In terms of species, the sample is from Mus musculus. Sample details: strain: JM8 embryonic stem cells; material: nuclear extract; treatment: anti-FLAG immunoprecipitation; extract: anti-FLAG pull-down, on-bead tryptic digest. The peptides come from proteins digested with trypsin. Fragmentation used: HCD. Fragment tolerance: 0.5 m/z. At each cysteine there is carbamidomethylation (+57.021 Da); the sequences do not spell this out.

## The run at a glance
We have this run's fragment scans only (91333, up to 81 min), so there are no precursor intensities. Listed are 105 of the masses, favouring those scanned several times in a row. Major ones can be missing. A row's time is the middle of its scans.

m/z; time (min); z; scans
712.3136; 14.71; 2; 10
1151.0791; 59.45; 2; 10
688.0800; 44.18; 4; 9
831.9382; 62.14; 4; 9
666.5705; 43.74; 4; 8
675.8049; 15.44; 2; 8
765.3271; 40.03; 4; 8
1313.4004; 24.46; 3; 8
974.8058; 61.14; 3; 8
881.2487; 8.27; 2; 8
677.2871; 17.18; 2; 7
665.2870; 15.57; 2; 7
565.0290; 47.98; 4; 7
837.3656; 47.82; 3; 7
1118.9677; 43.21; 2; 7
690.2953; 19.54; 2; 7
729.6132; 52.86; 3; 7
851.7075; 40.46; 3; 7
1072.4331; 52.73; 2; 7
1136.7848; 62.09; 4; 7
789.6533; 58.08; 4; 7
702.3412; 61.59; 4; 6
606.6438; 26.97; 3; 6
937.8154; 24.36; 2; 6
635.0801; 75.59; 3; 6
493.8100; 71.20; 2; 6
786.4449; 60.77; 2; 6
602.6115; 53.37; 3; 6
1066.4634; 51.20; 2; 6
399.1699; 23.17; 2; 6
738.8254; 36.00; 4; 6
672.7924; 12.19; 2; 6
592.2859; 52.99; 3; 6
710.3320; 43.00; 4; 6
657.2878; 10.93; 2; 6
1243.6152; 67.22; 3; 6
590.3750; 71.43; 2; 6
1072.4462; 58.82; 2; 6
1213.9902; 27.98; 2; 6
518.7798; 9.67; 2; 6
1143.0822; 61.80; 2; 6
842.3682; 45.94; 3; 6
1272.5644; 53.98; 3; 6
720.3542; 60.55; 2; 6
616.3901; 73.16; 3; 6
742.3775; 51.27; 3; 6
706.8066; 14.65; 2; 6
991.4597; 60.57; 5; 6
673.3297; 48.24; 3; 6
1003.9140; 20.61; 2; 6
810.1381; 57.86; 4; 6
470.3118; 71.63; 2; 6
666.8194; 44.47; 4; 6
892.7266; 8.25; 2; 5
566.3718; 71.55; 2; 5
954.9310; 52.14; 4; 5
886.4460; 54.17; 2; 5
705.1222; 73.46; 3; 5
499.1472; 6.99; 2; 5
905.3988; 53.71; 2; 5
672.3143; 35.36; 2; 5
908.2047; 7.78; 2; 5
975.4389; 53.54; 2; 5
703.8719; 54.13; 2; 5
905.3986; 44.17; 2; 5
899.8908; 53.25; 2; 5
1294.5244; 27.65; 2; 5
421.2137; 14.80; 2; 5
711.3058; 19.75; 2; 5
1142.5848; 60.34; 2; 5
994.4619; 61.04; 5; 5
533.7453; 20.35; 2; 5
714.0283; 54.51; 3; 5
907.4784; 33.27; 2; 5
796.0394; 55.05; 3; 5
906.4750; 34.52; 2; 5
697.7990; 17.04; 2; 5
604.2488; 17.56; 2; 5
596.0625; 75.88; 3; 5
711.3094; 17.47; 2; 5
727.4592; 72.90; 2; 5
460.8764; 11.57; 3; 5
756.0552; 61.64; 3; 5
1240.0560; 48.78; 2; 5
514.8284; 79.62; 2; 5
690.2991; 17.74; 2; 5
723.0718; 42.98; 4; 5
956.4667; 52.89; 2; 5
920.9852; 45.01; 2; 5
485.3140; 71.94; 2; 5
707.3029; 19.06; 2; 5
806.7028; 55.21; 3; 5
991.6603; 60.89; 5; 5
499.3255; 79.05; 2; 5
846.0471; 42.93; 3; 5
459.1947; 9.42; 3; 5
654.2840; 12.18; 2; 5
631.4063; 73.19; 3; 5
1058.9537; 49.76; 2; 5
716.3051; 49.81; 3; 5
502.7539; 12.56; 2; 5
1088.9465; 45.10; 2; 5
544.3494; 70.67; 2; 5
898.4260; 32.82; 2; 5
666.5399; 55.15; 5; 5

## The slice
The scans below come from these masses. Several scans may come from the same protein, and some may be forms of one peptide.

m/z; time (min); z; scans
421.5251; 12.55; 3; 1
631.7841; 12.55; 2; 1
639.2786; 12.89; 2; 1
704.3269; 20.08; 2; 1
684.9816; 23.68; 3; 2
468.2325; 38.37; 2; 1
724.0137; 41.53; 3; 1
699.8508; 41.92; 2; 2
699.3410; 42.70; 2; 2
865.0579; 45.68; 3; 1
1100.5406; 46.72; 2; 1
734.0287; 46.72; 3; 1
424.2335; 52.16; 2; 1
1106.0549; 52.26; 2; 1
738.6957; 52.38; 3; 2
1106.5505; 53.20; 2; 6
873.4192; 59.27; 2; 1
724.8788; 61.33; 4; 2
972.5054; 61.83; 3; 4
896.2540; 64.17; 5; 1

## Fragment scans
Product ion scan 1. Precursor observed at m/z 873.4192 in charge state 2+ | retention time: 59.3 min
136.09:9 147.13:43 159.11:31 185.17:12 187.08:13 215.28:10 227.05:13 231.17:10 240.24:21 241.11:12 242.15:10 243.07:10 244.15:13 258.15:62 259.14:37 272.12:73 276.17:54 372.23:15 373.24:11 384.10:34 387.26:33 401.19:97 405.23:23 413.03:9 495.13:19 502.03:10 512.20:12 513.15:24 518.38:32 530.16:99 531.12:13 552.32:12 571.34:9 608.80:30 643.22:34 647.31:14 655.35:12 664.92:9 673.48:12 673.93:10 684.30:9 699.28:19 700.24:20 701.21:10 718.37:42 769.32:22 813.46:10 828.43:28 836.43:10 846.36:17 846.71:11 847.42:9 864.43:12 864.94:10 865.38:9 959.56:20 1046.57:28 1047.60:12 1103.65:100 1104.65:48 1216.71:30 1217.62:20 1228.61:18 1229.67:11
Ranking:
  CQ[Ammonia-loss]EELGSLKAELEEK (prob. 75%)
  something else (prob. 25%)
Identified fragments:
147.13  y1
244.15  a2
258.15  y2-18
272.12  b2
276.17  y2
384.10  b3-17
387.26  y3-18
401.19  b3
405.23  y3
512.20  b4-18
513.15  b4-17
518.38  y4
530.16  b4
531.12  b4 M+1
552.32  y10^2+
608.80  y11^2+
643.22  b5
647.31  y5
673.48  y12^2+
700.24  b6
701.21  b6 M+1
718.37  y6
769.32  b7-18
828.43  y7-18
846.36  y7
864.43  parent-18^2+
959.56  y8
1046.57  y9
1047.60  y9 M+1
1103.65  y10
1104.65  y10 M+1
1216.71  y11
1217.62  y11 M+1
1228.61  b11
1229.67  b11 M+1

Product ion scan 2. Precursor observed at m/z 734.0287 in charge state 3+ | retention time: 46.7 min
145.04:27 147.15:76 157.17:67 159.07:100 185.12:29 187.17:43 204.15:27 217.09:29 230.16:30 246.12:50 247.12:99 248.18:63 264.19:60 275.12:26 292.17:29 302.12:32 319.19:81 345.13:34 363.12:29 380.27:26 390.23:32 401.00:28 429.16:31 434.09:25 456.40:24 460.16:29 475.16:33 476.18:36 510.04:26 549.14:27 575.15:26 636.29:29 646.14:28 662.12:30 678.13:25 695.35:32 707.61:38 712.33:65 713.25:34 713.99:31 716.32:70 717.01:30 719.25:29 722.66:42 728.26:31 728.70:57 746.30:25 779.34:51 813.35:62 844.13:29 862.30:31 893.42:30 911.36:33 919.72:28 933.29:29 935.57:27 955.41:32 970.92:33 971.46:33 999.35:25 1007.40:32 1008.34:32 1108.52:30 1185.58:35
Ranking:
  AITSTSTAFVLTGGSSGADGSQGK (prob. 90%)
Identified fragments:
147.15  y1
157.17  a2
185.12  b2
204.15  y2
476.18  y5
662.12  y7 or b7
719.25  y8
728.26  parent-18^3+
893.42  y10
933.29  y11-17
999.35  b22^2+ or y22-18^2+
1007.40  y12
1108.52  y13

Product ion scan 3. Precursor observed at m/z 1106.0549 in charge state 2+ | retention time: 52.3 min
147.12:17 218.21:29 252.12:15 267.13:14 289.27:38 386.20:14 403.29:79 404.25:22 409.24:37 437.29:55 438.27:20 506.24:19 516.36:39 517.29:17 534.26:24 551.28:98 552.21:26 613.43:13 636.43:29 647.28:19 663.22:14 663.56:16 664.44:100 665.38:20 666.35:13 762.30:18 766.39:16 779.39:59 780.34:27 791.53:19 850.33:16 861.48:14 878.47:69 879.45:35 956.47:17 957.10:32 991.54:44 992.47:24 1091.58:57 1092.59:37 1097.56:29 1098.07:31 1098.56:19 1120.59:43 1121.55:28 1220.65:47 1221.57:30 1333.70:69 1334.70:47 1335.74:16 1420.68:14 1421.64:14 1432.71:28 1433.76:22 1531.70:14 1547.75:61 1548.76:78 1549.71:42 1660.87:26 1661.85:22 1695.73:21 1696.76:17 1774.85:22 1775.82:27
Ranking:
  LGEHNIDVLEGNEQFINAAK (prob. 99%)
Identified fragments:
147.12  y1
218.21  y2
289.27  y3
386.20  y4-17
403.29  y4
404.25  y4 M+1
409.24  a4
437.29  b4
438.27  b4 M+1
516.36  y5
517.29  y5 M+1
534.26  b5-17
551.28  b5
552.21  b5 M+1
636.43  a6
647.28  b6-17
663.56  y6
664.44  b6
665.38  b6 M+1
762.30  b7-17
779.39  b7
780.34  b7 M+1
791.53  y7
861.48  b8-17
878.47  b8
879.45  b8 M+1
956.47  y17^2+
991.54  b9
992.47  b9 M+1
1091.58  y10
1092.59  y10 M+1
1120.59  b10
1121.55  b10 M+1
1220.65  y11
1221.57  y11 M+1
1333.70  y12
1334.70  y12 M+1
1420.68  b13
1421.64  b13 M+1
1432.71  y13
1433.76  y13 M+1
1531.70  b14-17
1547.75  y14
1548.76  b14
1549.71  b14 M+1
1660.87  y15
1661.85  y15 M+1
1695.73  b15
1696.76  b15 M+1
1774.85  y16
1775.82  y16 M+1

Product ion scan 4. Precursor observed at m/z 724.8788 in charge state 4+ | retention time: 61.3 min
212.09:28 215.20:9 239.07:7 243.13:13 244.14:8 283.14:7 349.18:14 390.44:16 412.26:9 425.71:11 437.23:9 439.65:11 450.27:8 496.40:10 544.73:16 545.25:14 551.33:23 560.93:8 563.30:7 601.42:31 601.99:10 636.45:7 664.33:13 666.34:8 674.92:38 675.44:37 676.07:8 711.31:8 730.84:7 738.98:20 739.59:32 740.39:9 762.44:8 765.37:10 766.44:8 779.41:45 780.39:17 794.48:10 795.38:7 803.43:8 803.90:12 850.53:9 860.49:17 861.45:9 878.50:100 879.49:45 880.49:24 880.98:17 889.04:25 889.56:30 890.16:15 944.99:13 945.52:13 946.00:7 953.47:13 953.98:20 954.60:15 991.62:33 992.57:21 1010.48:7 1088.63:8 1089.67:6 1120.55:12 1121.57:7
Ranking: no confident match

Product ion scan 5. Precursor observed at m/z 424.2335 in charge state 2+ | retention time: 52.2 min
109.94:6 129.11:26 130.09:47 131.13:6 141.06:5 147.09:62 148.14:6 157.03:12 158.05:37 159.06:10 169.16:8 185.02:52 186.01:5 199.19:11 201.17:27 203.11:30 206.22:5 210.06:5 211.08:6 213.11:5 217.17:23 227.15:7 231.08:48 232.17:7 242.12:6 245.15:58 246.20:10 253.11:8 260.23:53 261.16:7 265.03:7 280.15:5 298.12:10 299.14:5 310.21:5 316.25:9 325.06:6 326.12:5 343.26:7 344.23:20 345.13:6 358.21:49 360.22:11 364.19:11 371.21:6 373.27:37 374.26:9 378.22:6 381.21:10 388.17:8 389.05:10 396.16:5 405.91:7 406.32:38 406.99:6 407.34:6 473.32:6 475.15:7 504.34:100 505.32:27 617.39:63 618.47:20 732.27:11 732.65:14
Ranking:
  N[Deamidated]DIMLIK (prob. 95%)
Identified fragments:
129.11  y1-18
130.09  y1-17
147.09  y1
203.11  a2
213.11  b2-18
231.08  b2
242.12  y2-18
260.23  y2
316.25  a3
344.23  b3
373.27  y3
374.26  y3 M+1
475.15  b4
504.34  y4
505.32  y4 M+1
617.39  y5
618.47  y5 M+1

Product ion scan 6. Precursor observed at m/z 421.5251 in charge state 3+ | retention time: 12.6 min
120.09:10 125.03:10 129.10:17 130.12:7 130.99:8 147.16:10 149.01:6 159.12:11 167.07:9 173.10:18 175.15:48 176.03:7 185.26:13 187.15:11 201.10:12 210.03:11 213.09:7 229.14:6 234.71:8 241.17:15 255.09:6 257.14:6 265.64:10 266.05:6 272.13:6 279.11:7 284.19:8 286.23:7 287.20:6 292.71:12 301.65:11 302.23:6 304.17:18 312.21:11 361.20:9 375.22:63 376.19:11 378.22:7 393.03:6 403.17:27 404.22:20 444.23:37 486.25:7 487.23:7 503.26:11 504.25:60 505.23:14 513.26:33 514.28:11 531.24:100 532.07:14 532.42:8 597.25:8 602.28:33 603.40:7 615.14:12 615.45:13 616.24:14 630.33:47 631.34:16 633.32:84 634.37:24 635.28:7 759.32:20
Ranking:
  DRGDSVEEAER (prob. 99%)
Identified fragments:
175.15  y1
255.09  b2-17
257.14  b5-18^2+
266.05  b5^2+
272.13  b2
286.23  y2-18
304.17  y2
375.22  y3
376.19  y3 M+1
444.23  b4
486.25  y4-18
504.25  y4
505.23  y4 M+1
513.26  b5-18
514.28  b5-18 M+1
531.24  b5
532.07  b5 M+1
616.24  y5-17
630.33  b6
631.34  b6 M+1
633.32  y5
634.37  y5 M+1
759.32  b7

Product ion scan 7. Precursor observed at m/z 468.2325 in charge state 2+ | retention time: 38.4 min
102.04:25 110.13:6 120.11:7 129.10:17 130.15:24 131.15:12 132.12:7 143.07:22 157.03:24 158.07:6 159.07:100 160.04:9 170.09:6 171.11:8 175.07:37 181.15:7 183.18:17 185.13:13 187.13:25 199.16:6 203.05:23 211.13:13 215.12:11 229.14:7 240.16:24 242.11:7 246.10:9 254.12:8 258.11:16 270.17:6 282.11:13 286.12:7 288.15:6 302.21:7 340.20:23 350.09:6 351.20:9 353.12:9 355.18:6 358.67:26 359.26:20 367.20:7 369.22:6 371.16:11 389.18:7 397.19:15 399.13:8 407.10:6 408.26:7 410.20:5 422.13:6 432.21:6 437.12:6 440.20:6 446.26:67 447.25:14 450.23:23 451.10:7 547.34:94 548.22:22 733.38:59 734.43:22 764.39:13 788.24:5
Ranking:
  SDWTSLAR (prob. 99%)
Identified fragments:
157.03  y1-18
159.07  imm W
175.07  y1 or a2
185.13  b2-18
203.05  b2
229.14  y2-17
246.10  y2
359.26  y3
367.20  y6^2+
371.16  b3-18
389.18  b3
446.26  y4
447.25  y4 M+1
547.34  y5
548.22  y5 M+1
733.38  y6
734.43  y6 M+1

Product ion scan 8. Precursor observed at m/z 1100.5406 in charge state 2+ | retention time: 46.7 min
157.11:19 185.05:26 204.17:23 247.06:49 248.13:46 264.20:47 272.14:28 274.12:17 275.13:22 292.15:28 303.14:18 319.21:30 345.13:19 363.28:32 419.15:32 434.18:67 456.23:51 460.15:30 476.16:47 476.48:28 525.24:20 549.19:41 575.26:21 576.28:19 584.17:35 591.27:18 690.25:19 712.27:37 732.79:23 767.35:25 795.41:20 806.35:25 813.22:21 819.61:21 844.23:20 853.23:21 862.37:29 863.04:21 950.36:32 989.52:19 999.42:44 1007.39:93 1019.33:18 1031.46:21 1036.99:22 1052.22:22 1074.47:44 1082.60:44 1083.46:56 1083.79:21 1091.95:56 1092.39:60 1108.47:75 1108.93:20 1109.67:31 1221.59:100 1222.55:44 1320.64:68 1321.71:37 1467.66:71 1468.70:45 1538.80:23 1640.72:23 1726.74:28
The same neutral mass as scan 2, in a different charge state and at about the same time. The peaks in common include that scan's b2, y2, y5, y12 and y13.
Ranking:
  AITSTSTAFVLTGGSSGADGSQGK (prob. 99%)
Identified fragments:
157.11  a2
185.05  b2
204.17  y2
345.13  a4
419.15  y4
456.23  b5-18
476.16  y5
591.27  y6
806.35  y9
862.37  b9-18
950.36  y11
1007.39  y12
1074.47  b11-18
1091.95  parent-18^2+
1108.47  y13
1221.59  y14
1222.55  y14 M+1
1320.64  y15
1321.71  y15 M+1
1467.66  y16
1468.70  y16 M+1
1538.80  y17 or b17
1726.74  y19

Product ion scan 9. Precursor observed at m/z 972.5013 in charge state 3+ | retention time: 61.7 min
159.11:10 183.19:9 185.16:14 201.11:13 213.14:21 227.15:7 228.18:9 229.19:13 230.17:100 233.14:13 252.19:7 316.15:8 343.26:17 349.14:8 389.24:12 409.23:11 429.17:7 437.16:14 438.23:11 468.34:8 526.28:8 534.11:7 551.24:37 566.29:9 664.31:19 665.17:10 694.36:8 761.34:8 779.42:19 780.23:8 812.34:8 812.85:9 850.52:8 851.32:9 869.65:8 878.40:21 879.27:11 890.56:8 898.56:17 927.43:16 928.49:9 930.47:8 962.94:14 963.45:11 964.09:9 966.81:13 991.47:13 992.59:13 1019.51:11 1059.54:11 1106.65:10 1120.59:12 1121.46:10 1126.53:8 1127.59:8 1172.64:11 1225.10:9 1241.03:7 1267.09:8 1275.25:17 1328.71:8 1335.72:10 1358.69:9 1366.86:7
Ranking:
  LGEHNIN[Deamidated]VLEGN[Deamidated]EQFIDAANIIKHPK (prob. 40%)
  LGEHNIN[Deamidated]VLEGNEQFIDAAN[Deamidated]IIKHPK (prob. 30%)
  LGEHNIN[Deamidated]VLEGNEQ[Deamidated]FIDAANIIKHPK (prob. 15%)
Localization is not certain.
Identified fragments for the leading candidate:
227.15  y2-17
409.23  a4
437.16  b4
534.11  b5-17
551.24  b5
664.31  b6
665.17  b6 M+1
761.34  b7-18
779.42  b7
780.23  b7 M+1
812.85  y14^2+
878.40  b8
879.27  b8 M+1
898.56  y16^2+
962.94  b17^2+ or y17^2+
966.81  parent-18^3+
991.47  b9
1019.51  y18^2+
1106.65  y10
1120.59  b10
1121.46  b10 M+1
1126.53  y20^2+
1366.86  y12

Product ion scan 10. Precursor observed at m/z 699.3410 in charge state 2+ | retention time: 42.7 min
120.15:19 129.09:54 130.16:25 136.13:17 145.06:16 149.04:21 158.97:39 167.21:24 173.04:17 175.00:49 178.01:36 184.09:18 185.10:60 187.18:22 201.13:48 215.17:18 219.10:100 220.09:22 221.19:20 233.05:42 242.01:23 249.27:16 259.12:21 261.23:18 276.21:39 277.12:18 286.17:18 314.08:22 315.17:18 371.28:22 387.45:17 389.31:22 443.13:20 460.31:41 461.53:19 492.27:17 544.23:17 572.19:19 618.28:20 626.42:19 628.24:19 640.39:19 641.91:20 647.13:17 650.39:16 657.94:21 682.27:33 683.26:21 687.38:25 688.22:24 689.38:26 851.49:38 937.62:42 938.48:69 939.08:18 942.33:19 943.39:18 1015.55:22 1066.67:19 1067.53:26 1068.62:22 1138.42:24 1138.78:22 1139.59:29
Ranking:
  EMAESYNIAITR (prob. 99%)
Identified fragments:
136.13  imm Y
175.00  y1
233.05  a2
259.12  y2-17
261.23  b2
276.21  y2
314.08  b3-18
371.28  y3-18
389.31  y3
443.13  b4-18
460.31  y4
687.38  y6
937.62  y8
938.48  b8
1066.67  y9

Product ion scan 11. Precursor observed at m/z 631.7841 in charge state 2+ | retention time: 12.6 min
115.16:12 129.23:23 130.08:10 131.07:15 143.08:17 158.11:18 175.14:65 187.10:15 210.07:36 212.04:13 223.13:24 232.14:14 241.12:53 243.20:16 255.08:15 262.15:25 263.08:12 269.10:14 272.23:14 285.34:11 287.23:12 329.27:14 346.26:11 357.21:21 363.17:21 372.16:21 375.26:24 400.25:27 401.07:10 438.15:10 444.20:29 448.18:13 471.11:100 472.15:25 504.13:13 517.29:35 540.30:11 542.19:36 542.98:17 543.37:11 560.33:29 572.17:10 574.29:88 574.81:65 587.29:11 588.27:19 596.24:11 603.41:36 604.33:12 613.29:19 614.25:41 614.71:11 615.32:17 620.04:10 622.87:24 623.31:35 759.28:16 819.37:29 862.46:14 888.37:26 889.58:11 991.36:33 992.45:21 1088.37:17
The same neutral mass as scan 6, in a different charge state and at about the same time. Recurring here: that scan's b2, b4, b7, y1, y3 and y4.
Ranking:
  DRGDSVEEAER (prob. 99%)
Identified fragments:
158.11  y1-17
175.14  y1
255.08  b2-17
272.23  b2
329.27  b3
357.21  y3-18
375.26  y3
444.20  b4
504.13  y4
574.29  y10^2+
613.29  b6-17
622.87  parent-18^2+
759.28  b7
819.37  y7
888.37  b8
991.36  y9
992.45  y9 M+1
1088.37  b10

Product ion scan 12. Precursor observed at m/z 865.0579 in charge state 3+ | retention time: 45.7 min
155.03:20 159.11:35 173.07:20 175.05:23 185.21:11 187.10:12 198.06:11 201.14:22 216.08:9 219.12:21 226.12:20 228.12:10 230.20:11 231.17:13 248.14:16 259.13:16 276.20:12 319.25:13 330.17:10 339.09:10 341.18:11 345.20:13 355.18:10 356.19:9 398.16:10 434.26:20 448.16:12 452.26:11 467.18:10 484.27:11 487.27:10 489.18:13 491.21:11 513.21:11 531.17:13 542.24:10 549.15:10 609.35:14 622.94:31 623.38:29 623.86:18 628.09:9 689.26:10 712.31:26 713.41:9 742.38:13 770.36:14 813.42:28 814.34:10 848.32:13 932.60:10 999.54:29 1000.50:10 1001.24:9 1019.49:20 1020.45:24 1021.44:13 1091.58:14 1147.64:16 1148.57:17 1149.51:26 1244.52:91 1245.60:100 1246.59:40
Ranking:
  AEEETQGTSQSSLPGASYCYTGIR with an M+1 precursor (prob. 90%)
Identified fragments:
173.07  a2 or y3^2+
175.05  y1
201.14  b2
330.17  b3
345.20  y3
542.24  b5-18
609.35  y5
622.94  y11^2+
932.60  y7
1019.49  y8
1147.64  y10
1148.57  b11
1244.52  y11

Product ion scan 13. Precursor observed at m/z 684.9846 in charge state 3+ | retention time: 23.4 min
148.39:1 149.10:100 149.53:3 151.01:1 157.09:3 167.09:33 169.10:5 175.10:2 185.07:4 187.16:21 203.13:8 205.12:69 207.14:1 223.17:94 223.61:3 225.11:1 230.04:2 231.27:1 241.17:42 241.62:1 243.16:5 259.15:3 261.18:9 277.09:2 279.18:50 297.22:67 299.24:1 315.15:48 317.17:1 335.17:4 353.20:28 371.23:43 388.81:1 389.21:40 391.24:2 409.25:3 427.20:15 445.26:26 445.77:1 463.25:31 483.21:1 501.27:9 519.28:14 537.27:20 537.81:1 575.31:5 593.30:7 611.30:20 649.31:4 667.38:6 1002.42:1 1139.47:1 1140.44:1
Ranking:
  VGSGGSSVSSGDASSSRHHHR with an M+2 precursor (prob. 55%)
  something else (prob. 45%)
Identified fragments:
175.10  y1
223.17  b6^2+
427.20  b6-18
445.26  b6
501.27  y14-18^3+
667.38  y12^2+

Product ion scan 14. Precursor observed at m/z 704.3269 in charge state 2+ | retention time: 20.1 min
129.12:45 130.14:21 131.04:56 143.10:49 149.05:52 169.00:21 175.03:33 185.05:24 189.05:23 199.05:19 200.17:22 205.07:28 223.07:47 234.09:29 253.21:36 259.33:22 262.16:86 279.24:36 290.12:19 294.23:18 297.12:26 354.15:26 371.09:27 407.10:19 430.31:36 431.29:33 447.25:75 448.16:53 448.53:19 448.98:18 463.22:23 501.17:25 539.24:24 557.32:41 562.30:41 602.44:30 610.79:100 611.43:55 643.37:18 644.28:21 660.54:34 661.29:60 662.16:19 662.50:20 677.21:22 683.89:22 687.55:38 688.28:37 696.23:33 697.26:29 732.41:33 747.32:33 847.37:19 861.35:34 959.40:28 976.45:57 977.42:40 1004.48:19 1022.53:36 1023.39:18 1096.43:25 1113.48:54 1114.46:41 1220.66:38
Ranking:
  STPTNCSPDTLSK (prob. 90%)
Identified fragments:
129.12  y1-18
189.05  b2
234.09  y2
501.17  b5
643.37  y6-17 or b6-18
644.28  b6-17
660.54  y6
661.29  b6
662.16  b6 M+1
747.32  y7
1004.48  y9-17

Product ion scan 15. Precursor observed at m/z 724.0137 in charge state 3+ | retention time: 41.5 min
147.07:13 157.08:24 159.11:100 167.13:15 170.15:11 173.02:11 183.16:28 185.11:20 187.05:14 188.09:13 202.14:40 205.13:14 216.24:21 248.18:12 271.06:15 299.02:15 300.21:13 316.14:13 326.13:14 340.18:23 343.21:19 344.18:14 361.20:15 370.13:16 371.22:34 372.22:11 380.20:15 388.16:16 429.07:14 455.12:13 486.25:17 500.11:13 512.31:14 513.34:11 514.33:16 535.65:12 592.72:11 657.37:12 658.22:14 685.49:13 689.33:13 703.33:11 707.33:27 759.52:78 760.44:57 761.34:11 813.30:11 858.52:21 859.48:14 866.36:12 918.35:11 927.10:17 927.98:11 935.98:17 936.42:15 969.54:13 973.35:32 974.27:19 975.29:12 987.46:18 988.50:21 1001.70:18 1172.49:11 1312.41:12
Ranking:
  TSCQHAQCPLEVPSDVLTK (prob. 99%)
Identified fragments:
147.07  y1
248.18  y2
343.21  b6^2+ or y3-18
361.20  y3
380.20  y7^2+
535.65  b9^2+
592.72  b10^2+
759.52  y7
813.30  b7
858.52  y8
859.48  y8 M+1
973.35  b8
974.27  b8 M+1
987.46  y9
1312.41  b11

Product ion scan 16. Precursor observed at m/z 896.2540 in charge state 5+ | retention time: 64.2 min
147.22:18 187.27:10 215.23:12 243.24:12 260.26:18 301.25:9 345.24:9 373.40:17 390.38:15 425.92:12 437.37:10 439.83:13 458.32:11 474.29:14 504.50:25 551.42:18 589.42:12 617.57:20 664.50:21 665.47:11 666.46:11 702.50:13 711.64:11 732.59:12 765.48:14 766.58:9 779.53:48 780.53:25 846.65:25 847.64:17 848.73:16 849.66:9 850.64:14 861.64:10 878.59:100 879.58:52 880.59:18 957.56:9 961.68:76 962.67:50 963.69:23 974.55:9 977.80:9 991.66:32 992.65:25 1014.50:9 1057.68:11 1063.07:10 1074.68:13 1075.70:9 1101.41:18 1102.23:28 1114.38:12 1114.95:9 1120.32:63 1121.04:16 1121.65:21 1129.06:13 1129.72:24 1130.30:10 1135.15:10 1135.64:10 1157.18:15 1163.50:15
Ranking:
  LGEHNIDVLEGN[Deamidated]EQFINAAKIITHPNFN[Deamidated]GNTLDNDIMLIK (prob. 15%)
  LGEHNIDVLEGNEQFIN[Deamidated]AAKIITHPNFN[Deamidated]GNTLDNDIMLIK (prob. 10%)
  LGEHNIDVLEGNEQFINAAKIITHPNFN[Deamidated]GNTLDN[Deamidated]DIMLIK (prob. 10%)
  LGEHNIDVLEGNEQFINAAKIITHPN[Deamidated]FN[Deamidated]GNTLDNDIMLIK (prob. 10%)
  something else (prob. 55%)
Localization is not certain.
Identified fragments for the leading candidate:
147.22  y1
187.27  y3^2+
260.26  y2
373.40  y3
390.38  b7^2+
437.37  b4
439.83  b8^2+
504.50  y4
551.42  b5
589.42  b11^2+
617.57  y5
664.50  b6
665.47  b6 M+1
711.64  b13^2+
732.59  y6
779.53  b7
780.53  b7 M+1
846.65  y7
847.64  y7 M+1
878.59  b8
879.58  b8 M+1
961.68  y8
962.67  y8 M+1
991.66  b9
992.65  b9 M+1
1057.68  y9-17
1074.68  y9
1075.70  y9 M+1
1120.32  y30^3+

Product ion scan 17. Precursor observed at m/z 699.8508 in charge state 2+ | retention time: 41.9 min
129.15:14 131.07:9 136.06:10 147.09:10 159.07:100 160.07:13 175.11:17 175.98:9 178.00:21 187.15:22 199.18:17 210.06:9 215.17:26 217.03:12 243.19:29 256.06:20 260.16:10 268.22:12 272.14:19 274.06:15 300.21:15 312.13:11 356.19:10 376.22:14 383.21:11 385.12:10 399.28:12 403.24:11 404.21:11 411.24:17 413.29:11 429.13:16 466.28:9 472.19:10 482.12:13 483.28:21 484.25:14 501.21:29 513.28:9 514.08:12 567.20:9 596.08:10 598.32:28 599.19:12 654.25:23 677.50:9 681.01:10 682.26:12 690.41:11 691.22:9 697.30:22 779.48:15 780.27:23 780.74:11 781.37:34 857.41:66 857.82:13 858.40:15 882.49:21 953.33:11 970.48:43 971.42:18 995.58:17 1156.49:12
Ranking:
  ELWLCVNTAHR (prob. 99%)
Identified fragments:
159.07  imm W
175.11  y1
215.17  a2
243.19  b2
312.13  y2
383.21  y3
411.24  b3-18
429.13  b3
466.28  y4-18
484.25  y4
598.32  y5
599.19  y5 M+1
697.30  y6
857.41  y7
970.48  y8
971.42  y8 M+1
1156.49  y9

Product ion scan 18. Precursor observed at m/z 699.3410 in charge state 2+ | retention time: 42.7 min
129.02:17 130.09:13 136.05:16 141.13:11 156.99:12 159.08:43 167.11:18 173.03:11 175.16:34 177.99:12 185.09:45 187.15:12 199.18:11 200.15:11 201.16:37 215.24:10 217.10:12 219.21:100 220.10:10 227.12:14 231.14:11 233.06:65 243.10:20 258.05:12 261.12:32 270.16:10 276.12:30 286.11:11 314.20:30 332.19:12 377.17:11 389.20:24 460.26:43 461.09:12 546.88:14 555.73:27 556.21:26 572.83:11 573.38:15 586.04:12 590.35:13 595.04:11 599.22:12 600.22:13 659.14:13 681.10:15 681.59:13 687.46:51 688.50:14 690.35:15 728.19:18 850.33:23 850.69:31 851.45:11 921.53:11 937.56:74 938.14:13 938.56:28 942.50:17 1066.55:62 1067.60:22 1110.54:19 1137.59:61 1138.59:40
Same precursor as scan 10 and at about the same time. Shared peaks include that scan's b2, y1, y2, y3, y4, y6, y8 and y9.
Ranking:
  EMAESYNIAITR (prob. 99%)
Identified fragments:
136.05  imm Y
175.16  y1
233.06  a2
243.10  b2-18
261.12  b2
276.12  y2
314.20  b3-18
332.19  b3
389.20  y3
460.26  y4
573.38  y5
687.46  y6
688.50  y6 M+1
690.35  parent-18^2+
937.56  y8
1066.55  y9
1067.60  y9 M+1
1137.59  y10
1138.59  y10 M+1

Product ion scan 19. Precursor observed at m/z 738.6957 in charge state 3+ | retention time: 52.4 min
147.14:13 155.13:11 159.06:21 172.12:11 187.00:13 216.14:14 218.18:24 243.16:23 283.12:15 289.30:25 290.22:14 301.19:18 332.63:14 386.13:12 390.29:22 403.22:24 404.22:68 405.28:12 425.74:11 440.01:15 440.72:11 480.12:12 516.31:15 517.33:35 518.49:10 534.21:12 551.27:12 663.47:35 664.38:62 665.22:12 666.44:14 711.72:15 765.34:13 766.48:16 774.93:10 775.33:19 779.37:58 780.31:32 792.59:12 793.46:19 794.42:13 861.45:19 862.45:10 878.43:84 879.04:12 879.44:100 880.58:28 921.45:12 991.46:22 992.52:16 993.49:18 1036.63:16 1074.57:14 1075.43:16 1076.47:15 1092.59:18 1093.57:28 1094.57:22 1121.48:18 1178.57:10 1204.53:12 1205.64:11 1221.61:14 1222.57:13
Ranking: unknown

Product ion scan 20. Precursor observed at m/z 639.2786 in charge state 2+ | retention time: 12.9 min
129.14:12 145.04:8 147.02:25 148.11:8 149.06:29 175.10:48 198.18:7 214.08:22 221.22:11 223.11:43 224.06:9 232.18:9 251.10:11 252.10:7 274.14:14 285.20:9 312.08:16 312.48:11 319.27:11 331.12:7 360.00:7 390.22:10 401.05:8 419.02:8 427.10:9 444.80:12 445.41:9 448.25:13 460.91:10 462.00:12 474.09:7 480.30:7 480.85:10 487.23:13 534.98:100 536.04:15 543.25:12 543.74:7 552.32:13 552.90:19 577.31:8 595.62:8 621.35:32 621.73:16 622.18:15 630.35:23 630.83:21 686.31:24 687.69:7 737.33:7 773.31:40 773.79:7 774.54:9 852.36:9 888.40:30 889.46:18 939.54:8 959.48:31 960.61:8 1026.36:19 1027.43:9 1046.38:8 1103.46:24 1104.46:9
Ranking:
  SSGSADSTSWHR (prob. 99%)
Identified fragments:
147.02  a2
175.10  y1 or b2
214.08  b3-18
232.18  b3
312.08  y2
390.22  b5
444.80  y7^2+
487.23  b6-18
552.32  y10^2+ or b11^2+
630.35  parent-18^2+
686.31  y5
773.31  y6
888.40  y7
889.46  y7 M+1
959.48  y8
960.61  y8 M+1
1046.38  y9
1103.46  y10 or b11

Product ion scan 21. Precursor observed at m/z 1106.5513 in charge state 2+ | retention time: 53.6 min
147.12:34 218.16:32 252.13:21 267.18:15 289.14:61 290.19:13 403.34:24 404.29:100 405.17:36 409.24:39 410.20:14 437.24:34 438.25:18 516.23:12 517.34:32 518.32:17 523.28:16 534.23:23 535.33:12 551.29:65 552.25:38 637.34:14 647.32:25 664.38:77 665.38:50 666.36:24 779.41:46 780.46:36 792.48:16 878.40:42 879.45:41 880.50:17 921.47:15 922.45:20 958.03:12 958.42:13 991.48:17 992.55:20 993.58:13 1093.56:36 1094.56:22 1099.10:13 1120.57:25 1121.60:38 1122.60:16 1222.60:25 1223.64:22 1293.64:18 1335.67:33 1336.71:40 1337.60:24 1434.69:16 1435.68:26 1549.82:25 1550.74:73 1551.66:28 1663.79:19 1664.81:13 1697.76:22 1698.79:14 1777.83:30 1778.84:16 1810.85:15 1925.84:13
Ranking:
  LGEHNINVLEGNEQFVNSAK (prob. 55%)
  LGEHNIDVLEGNEQFINAAK with an M+1 precursor (prob. 45%)
The fragments do not clearly separate these candidates.
Identified fragments for the leading candidate:
147.12  y1
218.16  y2
409.24  a4
437.24  b4
518.32  y5
523.28  a5
534.23  b5-17
551.29  b5
647.32  b6-17 or y6-18
664.38  b6
922.45  y8
1093.56  y10
1094.56  y10 M+1
1222.60  y11
1223.64  y11 M+1
1335.67  y12
1434.69  y13

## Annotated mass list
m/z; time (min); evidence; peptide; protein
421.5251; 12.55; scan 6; DRGDSVEEAER; Ice1
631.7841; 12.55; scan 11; DRGDSVEEAER; Ice1
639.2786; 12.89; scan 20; SSGSADSTSWHR; Ice1
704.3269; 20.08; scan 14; STPTNCSPDTLSK; Ice1
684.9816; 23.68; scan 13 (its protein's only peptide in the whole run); VGSGGSSVSSGDASSSRHHHR with an M+2 precursor (uncertain); Trim41, if the peptide is right (rests on one peptide)
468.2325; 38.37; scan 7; SDWTSLAR; Ice1
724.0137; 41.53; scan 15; TSCQHAQCPLEVPSDVLTK; Ice1
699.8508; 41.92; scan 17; ELWLCVNTAHR; Ice1
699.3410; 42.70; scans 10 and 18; EMAESYNIAITR; Ice1
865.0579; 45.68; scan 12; AEEETQGTSQSSLPGASYCYTGIR with an M+1 precursor; Ice1
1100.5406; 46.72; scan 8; AITSTSTAFVLTGGSSGADGSQGK; Ice1
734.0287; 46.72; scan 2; AITSTSTAFVLTGGSSGADGSQGK; Ice1
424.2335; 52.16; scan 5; N[Deamidated]DIMLIK; Trypsin (P00761) of Sus scrofa (or a close relative), a contaminant
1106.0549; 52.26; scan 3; LGEHNIDVLEGNEQFINAAK; Trypsin (P00761) of Sus scrofa, a contaminant
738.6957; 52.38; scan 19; unlabelled; -
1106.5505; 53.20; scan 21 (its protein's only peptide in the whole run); LGEHNINVLEGNEQFVNSAK (uncertain); Try4 (or a close relative), if the peptide is right (rests on one peptide)
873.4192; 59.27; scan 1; CQ[Ammonia-loss]EELGSLKAELEEK (uncertain); Ice1, if the peptide is right
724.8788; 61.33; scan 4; unlabelled; -
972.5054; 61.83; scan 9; LGEHNIN[Deamidated]VLEGN[Deamidated]EQFIDAANIIKHPK (site uncertain); Try10
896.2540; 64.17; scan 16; LGEHNIDVLEGN[Deamidated]EQFINAAKIITHPNFN[Deamidated]GNTLDNDIMLIK (only a guess); Trypsin (P00761) of Sus scrofa, a contaminant, if the peptide is right

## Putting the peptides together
- Scans 2, 6, 7, 8, 10, 11, 12, 14, 15, 17, 18 and 20: 9 peptides of Little elongation complex subunit 1 (Ice1, E9Q286). These scans cover residues 209-219, 464-474, 737-744, 753-764, 1038-1061, 1218-1236, 1576-1588, 1764-1787 and 1871-1882 of its 2241 residues. Scan 1 may belong here too.
- Scans 3 and 5: 2 peptides of Trypsin (P00761, Sus scrofa), a common contaminant. These scans cover residues 58-77 and 91-97 of its 231 residues. 1 of the peptides could also come from a close relative. Scan 16 may belong here too.